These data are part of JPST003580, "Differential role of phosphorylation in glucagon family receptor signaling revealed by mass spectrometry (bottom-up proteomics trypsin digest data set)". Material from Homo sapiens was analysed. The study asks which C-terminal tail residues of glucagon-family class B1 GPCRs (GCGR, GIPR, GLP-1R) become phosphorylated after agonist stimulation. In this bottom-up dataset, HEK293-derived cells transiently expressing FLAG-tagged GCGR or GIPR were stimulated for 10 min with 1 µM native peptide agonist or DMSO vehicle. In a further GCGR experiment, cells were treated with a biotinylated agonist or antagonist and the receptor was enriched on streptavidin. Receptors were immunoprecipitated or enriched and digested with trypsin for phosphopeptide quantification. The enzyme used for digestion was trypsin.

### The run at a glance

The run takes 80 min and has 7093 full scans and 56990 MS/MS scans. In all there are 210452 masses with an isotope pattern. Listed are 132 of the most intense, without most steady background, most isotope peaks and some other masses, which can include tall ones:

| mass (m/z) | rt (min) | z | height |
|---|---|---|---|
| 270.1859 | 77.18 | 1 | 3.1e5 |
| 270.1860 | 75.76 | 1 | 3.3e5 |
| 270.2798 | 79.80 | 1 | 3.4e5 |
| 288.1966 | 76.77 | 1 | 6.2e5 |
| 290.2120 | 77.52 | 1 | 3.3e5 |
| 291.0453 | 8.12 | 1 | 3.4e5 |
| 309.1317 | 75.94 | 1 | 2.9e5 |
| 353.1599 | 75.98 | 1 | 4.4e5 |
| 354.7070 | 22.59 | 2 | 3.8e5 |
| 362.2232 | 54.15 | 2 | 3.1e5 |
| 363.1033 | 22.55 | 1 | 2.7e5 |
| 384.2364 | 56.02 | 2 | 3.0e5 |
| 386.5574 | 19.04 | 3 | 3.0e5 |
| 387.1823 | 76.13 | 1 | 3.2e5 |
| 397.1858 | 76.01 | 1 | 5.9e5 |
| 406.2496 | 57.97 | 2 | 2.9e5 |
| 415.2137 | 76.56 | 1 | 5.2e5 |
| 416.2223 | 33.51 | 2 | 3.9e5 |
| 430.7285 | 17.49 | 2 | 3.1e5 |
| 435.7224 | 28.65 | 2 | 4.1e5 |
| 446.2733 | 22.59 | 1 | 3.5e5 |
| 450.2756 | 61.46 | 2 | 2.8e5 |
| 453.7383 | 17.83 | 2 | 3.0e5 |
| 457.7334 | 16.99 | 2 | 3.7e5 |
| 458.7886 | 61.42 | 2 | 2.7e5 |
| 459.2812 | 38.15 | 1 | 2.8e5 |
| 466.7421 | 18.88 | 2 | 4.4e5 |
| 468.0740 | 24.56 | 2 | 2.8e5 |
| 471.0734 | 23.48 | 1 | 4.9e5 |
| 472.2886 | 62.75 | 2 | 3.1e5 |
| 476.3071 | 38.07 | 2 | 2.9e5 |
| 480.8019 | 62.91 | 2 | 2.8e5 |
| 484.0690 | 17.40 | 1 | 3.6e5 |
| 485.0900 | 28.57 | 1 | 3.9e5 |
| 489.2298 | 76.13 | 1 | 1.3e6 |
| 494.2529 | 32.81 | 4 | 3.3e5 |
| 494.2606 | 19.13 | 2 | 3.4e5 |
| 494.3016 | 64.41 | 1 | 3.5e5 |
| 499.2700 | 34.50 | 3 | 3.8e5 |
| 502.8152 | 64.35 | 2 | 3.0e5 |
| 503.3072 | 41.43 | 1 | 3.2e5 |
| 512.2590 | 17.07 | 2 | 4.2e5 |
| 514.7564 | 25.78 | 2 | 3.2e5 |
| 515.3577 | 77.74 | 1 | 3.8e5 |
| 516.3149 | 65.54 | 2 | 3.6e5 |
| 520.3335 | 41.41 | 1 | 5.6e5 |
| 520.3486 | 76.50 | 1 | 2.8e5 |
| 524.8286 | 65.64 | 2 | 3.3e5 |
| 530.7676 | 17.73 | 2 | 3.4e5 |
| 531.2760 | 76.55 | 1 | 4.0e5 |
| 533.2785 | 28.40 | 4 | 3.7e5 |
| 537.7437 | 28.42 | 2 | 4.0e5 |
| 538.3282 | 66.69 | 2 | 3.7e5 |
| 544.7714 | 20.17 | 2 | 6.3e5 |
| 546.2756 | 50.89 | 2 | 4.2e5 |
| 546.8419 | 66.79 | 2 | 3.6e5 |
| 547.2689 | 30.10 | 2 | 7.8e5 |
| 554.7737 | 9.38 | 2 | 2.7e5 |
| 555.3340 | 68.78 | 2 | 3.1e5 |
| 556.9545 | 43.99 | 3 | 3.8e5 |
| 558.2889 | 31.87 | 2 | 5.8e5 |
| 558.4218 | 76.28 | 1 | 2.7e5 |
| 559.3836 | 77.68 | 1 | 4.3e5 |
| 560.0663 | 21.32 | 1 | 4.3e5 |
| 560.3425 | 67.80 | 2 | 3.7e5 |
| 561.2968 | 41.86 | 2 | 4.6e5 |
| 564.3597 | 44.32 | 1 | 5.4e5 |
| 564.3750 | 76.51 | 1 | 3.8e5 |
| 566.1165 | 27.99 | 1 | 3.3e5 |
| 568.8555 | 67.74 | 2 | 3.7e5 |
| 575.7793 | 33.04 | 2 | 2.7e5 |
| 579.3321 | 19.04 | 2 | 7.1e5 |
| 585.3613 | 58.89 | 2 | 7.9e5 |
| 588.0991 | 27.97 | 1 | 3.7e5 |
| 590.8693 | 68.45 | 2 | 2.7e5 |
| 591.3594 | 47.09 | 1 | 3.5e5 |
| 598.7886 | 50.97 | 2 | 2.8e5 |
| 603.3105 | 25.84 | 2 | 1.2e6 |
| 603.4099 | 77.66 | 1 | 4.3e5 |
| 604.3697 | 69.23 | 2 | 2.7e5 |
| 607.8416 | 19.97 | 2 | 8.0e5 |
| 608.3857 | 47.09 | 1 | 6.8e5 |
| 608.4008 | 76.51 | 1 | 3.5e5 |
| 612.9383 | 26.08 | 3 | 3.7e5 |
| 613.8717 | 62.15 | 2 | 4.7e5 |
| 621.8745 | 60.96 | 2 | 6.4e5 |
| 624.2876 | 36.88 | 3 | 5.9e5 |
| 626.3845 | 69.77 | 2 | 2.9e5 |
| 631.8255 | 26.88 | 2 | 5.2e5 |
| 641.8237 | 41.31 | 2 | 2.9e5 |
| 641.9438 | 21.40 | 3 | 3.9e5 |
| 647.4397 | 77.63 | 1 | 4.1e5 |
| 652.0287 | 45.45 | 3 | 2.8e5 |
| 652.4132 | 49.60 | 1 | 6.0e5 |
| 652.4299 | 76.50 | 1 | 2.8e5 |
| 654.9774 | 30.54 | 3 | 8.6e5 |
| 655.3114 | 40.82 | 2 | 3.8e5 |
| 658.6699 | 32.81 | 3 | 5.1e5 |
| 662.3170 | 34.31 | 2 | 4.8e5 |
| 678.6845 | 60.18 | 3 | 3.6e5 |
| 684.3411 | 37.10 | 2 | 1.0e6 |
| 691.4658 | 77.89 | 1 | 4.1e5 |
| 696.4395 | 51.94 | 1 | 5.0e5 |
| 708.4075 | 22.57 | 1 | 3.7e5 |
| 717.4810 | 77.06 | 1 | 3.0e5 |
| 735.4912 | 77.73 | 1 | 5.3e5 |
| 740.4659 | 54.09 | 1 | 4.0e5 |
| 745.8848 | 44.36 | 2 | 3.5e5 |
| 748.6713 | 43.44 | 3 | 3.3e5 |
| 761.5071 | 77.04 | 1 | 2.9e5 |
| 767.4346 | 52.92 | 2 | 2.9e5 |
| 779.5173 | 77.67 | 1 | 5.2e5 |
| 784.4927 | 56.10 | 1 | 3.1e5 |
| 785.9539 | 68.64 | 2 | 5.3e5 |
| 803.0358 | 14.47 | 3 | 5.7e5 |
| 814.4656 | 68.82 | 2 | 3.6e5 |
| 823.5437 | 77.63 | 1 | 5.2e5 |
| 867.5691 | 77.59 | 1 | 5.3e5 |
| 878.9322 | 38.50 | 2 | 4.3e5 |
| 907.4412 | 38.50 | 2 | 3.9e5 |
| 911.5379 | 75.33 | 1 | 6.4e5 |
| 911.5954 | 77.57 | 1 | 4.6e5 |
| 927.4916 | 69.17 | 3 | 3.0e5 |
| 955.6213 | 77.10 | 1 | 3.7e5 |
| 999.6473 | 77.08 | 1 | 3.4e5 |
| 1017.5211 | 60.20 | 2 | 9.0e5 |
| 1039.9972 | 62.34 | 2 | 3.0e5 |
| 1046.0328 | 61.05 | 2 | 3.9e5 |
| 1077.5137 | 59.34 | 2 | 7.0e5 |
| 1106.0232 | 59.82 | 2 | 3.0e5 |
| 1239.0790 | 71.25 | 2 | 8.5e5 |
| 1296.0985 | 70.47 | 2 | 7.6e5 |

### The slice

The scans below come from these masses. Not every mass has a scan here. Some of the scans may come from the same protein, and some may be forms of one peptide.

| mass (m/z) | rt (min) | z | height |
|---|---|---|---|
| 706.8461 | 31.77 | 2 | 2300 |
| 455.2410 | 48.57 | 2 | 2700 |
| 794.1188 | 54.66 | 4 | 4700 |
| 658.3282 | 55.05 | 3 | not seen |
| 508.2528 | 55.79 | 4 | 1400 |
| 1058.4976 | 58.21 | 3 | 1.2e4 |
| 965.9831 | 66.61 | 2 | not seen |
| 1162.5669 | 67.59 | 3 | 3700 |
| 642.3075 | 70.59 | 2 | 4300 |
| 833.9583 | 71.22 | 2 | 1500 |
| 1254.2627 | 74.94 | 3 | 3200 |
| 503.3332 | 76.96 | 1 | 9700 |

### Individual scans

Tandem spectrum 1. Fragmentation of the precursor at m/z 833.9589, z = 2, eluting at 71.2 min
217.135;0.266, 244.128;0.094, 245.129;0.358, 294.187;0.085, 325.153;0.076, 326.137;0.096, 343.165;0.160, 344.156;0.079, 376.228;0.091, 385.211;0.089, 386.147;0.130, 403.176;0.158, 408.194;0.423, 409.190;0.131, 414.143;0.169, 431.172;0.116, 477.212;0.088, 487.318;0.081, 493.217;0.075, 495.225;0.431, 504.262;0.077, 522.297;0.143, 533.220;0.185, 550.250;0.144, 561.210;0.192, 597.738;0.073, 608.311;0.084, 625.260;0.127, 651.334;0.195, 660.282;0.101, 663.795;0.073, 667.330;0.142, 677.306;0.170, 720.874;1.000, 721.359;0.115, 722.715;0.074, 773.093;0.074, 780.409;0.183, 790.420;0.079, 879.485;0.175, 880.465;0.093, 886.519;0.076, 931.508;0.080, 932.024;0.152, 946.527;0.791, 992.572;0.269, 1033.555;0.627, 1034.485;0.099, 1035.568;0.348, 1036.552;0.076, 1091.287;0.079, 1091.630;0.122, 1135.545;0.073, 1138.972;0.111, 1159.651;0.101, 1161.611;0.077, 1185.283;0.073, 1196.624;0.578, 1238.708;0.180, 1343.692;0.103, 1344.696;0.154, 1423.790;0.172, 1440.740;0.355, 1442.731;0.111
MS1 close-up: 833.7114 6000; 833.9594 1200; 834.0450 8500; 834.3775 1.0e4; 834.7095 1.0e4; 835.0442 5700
Possible sequences:
1. LLPFYSPVVEDFIK, probability 0.99
From: Protein SAAL1 (SAAL1, Q96ER3)
Identified fragments: 522.297 = y4+ | 651.334 = y5+ | 946.527 = y8+ | 1033.555 = y9+ | 1196.624 = y10+ | 1343.692 = y11+ | 1440.740 = y12+ | 720.874 = y12++ | 408.194 = internal PFY | 495.225 = internal PFYS | 1344.696 = y11+ 13C

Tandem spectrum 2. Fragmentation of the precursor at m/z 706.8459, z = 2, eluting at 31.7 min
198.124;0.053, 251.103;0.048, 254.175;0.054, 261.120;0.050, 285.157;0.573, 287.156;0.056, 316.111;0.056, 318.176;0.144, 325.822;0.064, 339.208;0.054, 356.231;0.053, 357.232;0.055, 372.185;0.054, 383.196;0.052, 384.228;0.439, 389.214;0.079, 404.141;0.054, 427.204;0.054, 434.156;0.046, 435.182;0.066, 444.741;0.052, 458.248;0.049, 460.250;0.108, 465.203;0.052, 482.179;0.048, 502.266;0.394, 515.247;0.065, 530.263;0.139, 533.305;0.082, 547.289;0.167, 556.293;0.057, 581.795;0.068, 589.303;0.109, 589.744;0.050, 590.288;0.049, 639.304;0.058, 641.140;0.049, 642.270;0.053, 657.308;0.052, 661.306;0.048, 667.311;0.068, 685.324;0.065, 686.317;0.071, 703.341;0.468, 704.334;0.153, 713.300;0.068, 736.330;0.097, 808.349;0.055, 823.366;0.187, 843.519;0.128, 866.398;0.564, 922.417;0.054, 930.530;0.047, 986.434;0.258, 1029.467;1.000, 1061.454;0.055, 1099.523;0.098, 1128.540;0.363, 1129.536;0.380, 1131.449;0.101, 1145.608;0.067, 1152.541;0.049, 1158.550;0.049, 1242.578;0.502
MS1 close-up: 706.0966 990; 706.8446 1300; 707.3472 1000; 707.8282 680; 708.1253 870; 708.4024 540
Possible sequences:
1. (+57.02)-INVYYNEAAGNK, probability 0.85
2. another sequence or form, probability 0.15
From: Tubulin beta-2A chain (TUBB2A, Q13885)
Identified fragments: 318.176 = y3+ | 389.214 = y4+ | 460.250 = y5+ | 589.303 = y6+ | 703.341 = y7+ | 866.398 = y8+ | 1029.467 = y9+ | 1128.540 = y10+ | 1242.578 = y11+ | 285.157 = b2+ | 384.228 = b3+ | 547.289 = b4+ | 1152.541 = b10+ | 372.185 = y4-NH3+ | 685.324 = y7-H2O+ | 686.317 = y7-NH3+ | 530.263 = b4-NH3+ | 356.231 = a3+ | 1129.536 = y10+ 13C

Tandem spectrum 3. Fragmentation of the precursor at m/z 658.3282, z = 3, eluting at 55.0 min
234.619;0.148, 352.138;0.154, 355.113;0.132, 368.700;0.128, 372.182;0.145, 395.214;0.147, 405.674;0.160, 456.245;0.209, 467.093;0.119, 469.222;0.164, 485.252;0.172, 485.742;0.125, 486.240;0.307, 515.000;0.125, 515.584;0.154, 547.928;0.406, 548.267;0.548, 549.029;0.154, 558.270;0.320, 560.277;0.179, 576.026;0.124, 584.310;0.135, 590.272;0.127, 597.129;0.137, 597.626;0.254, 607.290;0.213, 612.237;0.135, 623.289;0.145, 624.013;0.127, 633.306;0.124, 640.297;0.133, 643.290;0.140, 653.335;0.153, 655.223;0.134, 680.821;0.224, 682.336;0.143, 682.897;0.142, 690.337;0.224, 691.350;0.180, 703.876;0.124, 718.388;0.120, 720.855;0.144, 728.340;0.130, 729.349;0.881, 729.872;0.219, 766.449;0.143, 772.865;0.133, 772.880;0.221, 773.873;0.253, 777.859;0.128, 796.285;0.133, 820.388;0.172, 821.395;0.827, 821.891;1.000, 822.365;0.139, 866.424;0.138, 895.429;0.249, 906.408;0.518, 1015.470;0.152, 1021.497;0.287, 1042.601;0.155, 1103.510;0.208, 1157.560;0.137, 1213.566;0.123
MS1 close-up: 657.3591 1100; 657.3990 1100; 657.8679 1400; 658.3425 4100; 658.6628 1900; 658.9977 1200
Possible sequences:
1. LAFPSPFGHLSEGFSHSR, probability 0.99
From: Sequestosome-1 (SQSTM1, Q13501)
Identified fragments: 486.240 = y4+ | 633.306 = y5+ | 690.337 = y6+ | 906.408 = y8+ | 1213.566 = y11+ | 607.290 = y11++ | 680.821 = y12++ | 729.349 = y13++ | 772.865 = y14++ | 821.395 = y15++ | 547.928 = y15+++ | 469.222 = y4-NH3+ | 234.619 = y4-H2O++ | 623.289 = internal PSPFGH | 548.267 = y15+++ 13C | 821.891 = y15++ 13C

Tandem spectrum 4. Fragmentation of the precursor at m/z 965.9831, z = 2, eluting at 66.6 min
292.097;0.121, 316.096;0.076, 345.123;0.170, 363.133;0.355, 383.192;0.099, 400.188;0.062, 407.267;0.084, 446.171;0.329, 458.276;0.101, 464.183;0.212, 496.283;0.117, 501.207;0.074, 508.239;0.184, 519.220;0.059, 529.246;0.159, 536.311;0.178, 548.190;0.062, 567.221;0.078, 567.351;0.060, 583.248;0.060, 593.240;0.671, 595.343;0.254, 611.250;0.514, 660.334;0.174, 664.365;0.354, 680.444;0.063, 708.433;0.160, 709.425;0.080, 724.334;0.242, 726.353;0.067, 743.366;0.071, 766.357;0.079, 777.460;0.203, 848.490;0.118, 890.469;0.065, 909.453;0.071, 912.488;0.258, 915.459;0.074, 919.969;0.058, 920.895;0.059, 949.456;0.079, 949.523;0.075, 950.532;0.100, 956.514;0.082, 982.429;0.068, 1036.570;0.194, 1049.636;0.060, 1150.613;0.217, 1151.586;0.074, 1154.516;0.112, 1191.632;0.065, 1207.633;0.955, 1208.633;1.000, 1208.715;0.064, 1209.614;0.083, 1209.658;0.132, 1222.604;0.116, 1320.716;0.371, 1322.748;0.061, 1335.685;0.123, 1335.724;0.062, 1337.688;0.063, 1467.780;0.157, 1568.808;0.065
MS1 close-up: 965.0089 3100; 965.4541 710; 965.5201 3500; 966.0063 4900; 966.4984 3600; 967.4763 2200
Possible sequences:
1. (+57.02)-M(+15.99)SATFIGNSTAIQELFK, probability 0.75
2. another sequence or form, probability 0.25
From: Tubulin beta-4B chain (TUBB4B, P68371) (or a close relative), if the peptide is right
Identified fragments: 407.267 = y3+ | 536.311 = y4+ | 664.365 = y5+ | 777.460 = y6+ | 848.490 = y7+ | 1036.570 = y9+ | 1150.613 = y10+ | 1207.633 = y11+ | 1320.716 = y12+ | 1467.780 = y13+ | 292.097 = b2+ | 363.133 = b3+ | 464.183 = b4+ | 611.250 = b5+ | 724.334 = b6+ | 982.429 = b9+ | 1154.516 = b11+ | 345.123 = b3-H2O+ | 446.171 = b4-H2O+ | 593.240 = b5-H2O+ | 660.334 = b6-CH4SO+ | 1208.633 = y11+ 13C

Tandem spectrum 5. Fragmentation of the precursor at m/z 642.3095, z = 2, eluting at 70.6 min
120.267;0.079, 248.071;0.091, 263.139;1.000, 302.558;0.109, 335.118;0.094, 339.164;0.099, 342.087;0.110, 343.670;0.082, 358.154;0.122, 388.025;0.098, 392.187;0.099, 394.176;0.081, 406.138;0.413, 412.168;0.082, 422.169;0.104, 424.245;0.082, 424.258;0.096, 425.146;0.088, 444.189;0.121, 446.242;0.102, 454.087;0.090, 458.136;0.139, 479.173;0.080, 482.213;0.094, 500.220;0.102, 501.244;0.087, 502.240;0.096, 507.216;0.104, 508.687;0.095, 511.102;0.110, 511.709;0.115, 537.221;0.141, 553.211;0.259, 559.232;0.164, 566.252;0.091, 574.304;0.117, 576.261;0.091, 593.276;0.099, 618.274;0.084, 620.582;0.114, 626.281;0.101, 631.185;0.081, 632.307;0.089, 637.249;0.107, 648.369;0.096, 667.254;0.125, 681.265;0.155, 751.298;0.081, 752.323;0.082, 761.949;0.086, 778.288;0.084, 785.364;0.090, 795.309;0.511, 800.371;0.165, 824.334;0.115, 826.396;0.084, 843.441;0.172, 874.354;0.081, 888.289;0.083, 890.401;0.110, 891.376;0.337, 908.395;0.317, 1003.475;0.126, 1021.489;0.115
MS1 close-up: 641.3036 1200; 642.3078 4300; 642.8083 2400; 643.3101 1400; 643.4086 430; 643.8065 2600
Possible sequences:
1. C(+57.02)SSAFQNLLPF, probability 0.99
From: Protein SAAL1 (SAAL1, Q96ER3)
Identified fragments: 263.139 = y2+ | 248.071 = b2+ | 406.138 = b4+ | 553.211 = b5+ | 681.265 = b6+ | 795.309 = b7+ | 908.395 = b8+ | 1021.489 = b9+ | 778.288 = b7-NH3+ | 891.376 = b8-NH3+ | 1003.475 = b9-H2O+

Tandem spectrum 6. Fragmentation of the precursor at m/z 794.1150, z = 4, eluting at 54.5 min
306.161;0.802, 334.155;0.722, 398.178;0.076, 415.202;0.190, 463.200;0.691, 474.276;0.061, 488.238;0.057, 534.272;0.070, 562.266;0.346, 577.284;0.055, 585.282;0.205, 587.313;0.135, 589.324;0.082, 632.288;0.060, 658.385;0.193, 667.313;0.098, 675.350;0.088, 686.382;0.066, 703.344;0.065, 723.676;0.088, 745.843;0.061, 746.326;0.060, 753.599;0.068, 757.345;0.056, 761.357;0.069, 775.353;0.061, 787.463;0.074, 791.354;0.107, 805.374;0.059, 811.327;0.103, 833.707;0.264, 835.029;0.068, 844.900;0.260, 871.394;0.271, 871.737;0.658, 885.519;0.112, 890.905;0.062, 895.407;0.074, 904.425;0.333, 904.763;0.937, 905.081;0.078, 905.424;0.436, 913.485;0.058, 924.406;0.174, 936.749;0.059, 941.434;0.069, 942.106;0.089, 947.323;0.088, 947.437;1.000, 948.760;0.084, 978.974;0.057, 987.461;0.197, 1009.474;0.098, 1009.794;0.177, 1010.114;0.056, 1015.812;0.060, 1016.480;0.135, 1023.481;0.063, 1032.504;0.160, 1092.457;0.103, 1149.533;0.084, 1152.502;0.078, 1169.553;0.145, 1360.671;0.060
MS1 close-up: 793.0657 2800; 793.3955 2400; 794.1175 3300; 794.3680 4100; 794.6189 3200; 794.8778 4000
Possible sequences:
1. FWEVISDEH(+57.02)GIDPTGTYHGDSDLQLER, probability 0.25
2. FWEVISD(+57.02)EHGIDPTGTYHGDSDLQLER, probability 0.05
3. FWEVISDE(+57.02)HGIDPTGTYHGDSDLQLER, probability 0.05
4. another sequence or form, probability 0.65
These differ only in where the modification sits.
From: Tubulin beta-4B chain (TUBB4B, P68371) (or a close relative), if the peptide is right
Identified fragments (first sequence): 658.385 = y5+ | 488.238 = y8++ | 1032.504 = y9+ | 1169.553 = y10+ | 585.282 = y10++ | 745.843 = y13++ | 844.900 = y15++ | 987.461 = y18++ | 833.707 = y22+++ | 871.394 = y23+++ | 904.425 = y24+++ | 947.437 = y25+++ | 1009.474 = y26+++ | 757.345 = y26++++ | 334.155 = b2+ | 463.200 = b3+ | 562.266 = b4+ | 675.350 = b5+ | 306.161 = a2+ | 534.272 = a4+ | 904.763 = y24+++ 13C

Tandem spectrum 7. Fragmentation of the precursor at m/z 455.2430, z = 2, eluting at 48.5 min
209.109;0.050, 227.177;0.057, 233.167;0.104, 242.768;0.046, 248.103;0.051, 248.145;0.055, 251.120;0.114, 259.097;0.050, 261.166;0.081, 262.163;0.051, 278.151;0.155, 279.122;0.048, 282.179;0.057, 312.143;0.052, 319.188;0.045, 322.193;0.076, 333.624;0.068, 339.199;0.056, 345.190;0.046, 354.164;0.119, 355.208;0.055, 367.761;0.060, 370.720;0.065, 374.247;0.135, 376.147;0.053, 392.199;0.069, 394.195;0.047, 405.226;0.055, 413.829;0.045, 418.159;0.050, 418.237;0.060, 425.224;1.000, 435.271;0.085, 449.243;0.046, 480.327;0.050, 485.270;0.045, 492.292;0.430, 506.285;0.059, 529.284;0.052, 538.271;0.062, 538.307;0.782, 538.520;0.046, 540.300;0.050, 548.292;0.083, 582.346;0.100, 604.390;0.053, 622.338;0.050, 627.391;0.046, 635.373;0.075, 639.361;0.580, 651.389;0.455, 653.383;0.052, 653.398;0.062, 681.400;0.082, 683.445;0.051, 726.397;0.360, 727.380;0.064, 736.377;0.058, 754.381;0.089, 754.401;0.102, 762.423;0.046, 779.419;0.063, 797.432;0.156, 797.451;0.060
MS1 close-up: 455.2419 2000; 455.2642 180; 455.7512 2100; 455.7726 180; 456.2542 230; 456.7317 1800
Possible sequences:
1. EELLFMK, probability 0.95
From: Keratin, type I cytoskeletal 18 (KRT18, P05783) (or a close relative)
Identified fragments: 278.151 = y2+ | 425.224 = y3+ | 538.307 = y4+ | 651.389 = y5+ | 259.097 = b2+ | 485.270 = b4+ | 762.423 = y6-H2O+ | 354.164 = b3-H2O+ | 374.247 = internal LLF | 392.199 = internal LFM

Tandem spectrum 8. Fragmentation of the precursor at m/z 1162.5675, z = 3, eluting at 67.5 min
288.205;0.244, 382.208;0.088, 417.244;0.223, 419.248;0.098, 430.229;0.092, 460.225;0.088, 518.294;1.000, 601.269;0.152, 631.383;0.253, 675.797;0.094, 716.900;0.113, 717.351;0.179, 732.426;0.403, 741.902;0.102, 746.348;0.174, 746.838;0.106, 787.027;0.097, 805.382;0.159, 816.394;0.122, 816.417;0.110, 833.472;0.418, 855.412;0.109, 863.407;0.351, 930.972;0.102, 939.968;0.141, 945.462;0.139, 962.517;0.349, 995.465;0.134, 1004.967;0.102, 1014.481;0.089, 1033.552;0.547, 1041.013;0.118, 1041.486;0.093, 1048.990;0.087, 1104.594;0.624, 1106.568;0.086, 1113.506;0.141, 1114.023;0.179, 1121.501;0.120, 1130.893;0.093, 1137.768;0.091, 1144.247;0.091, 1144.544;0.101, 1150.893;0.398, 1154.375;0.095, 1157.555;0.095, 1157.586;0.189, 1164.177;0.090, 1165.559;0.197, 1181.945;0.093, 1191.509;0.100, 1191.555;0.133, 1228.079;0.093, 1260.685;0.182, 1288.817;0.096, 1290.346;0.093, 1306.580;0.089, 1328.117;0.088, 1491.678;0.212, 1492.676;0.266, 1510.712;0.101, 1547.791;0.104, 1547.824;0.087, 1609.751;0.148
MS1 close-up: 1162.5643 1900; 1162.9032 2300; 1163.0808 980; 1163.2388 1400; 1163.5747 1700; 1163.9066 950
Possible sequences: no peptide assigned

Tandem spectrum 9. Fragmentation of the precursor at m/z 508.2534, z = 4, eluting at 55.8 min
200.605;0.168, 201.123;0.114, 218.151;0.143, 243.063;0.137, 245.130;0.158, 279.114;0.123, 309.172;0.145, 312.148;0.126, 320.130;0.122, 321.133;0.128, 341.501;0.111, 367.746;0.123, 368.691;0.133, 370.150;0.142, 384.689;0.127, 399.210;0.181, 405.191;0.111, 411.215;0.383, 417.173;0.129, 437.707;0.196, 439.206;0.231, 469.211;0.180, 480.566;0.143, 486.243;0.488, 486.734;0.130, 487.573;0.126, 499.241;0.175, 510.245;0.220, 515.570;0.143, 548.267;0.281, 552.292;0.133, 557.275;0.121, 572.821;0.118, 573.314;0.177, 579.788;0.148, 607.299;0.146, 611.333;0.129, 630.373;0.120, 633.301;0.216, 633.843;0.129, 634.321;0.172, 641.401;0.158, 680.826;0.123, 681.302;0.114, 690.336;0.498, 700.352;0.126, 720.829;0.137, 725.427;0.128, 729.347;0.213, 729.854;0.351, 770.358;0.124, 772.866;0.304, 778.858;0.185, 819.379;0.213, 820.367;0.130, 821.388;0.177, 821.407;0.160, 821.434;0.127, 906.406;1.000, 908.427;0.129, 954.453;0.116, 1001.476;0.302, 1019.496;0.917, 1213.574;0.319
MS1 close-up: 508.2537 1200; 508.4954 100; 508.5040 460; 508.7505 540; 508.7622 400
Possible sequences: none found

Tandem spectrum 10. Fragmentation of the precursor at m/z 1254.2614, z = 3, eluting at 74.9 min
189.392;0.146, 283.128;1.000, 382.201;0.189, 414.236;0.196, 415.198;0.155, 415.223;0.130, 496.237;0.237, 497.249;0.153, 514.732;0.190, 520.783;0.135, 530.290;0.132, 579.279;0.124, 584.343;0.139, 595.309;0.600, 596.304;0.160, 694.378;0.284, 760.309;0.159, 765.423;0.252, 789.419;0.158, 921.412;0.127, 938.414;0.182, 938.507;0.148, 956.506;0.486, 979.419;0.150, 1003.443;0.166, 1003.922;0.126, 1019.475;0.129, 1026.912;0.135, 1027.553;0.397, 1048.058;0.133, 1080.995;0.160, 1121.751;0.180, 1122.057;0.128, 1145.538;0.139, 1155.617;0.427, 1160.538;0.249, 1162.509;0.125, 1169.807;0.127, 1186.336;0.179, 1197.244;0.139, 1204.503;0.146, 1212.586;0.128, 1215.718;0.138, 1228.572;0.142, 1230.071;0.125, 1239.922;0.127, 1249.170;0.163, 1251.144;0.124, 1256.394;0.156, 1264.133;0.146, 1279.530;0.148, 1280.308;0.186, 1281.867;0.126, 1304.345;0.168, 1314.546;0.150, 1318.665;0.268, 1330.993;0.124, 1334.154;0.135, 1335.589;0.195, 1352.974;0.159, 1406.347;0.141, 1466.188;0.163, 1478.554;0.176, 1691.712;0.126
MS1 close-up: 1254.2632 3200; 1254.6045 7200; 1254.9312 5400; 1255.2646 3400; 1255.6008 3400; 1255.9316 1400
Possible sequences:
1. WEVLDSLLAQYGTVENC(+57.02)EQVNTESETAVVNVTY, probability 0.90
From: Insulin-like growth factor 2 mRNA-binding protein 1 (IGF2BP1, Q9NZI8)
Identified fragments: 283.128 = y2+ | 382.201 = y3+ | 496.237 = y4+ | 595.309 = y5+ | 694.378 = y6+ | 765.423 = y7+ | 415.198 = b3+ | 956.506 = b8+ | 1027.553 = b9+ | 1155.617 = b10+ | 1318.665 = b11+ | 938.507 = b8-H2O+ | 414.236 = internal VNVT

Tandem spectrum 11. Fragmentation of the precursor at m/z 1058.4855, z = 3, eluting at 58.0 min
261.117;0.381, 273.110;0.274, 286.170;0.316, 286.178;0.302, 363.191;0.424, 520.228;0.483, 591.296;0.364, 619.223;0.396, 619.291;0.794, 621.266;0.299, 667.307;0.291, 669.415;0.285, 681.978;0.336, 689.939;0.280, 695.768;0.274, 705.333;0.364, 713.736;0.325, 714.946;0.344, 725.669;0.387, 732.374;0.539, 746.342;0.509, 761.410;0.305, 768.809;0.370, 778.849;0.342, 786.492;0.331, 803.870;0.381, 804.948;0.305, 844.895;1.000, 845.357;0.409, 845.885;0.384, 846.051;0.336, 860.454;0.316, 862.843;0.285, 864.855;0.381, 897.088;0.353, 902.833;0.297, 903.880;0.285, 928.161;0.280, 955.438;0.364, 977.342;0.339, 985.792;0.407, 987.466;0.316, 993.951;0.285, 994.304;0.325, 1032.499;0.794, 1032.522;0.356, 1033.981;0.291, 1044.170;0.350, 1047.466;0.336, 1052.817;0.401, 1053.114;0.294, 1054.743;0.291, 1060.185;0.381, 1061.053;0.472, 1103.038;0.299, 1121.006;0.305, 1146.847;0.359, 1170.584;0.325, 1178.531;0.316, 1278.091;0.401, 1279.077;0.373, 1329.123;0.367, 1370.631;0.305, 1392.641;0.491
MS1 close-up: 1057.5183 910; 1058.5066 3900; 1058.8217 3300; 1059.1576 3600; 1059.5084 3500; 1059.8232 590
Possible sequences:
1. (+57.02)-FWEVISDEHGIDPTGTYHGDSDLQLER, probability 0.40
2. another sequence or form, probability 0.60
From: Tubulin beta-4B chain (TUBB4B, P68371) (or a close relative), if the peptide is right
Identified fragments: 860.454 = y7+ | 1032.499 = y9+ | 844.895 = y15++ | 987.466 = y18++ | 1278.091 = y23++ | 520.228 = b3+ | 619.291 = b4+ | 732.374 = b5+ | 1370.631 = b11+ | 1047.466 = y19-NH3++ | 993.951 = b17-H2O++ | 591.296 = a4+ | 1052.817 = p-NH3+++

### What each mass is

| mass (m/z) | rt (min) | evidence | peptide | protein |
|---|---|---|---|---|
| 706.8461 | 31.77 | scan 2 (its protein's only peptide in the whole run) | (+57.02)-INVYYNEAAGNK | TUBB2A (rests on one peptide) |
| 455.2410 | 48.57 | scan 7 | EELLFMK | KRT18 (or a close relative) |
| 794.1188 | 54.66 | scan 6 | FWEVISDEH(+57.02)GIDPTGTYHGDSDLQLER (only a guess) | TUBB4B (or a close relative), if the peptide is right |
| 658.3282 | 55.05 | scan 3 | LAFPSPFGHLSEGFSHSR | SQSTM1 |
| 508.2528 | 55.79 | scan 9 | unassigned | - |
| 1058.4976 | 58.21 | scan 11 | (+57.02)-FWEVISDEHGIDPTGTYHGDSDLQLER (only a guess) | TUBB4B (or a close relative), if the peptide is right |
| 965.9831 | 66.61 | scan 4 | (+57.02)-M(+15.99)SATFIGNSTAIQELFK (uncertain) | TUBB4B (or a close relative), if the peptide is right |
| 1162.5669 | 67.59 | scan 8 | unassigned | - |
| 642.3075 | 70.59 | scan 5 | C(+57.02)SSAFQNLLPF | SAAL1 |
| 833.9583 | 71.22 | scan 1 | LLPFYSPVVEDFIK | SAAL1 |
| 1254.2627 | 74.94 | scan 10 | WEVLDSLLAQYGTVENC(+57.02)EQVNTESETAVVNVTY | IGF2BP1 |
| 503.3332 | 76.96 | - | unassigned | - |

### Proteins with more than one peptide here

- Scans 1 and 5: 2 peptides of Protein SAAL1 (SAAL1, Q96ER3). These scans cover residues 430-450 of its 474 residues.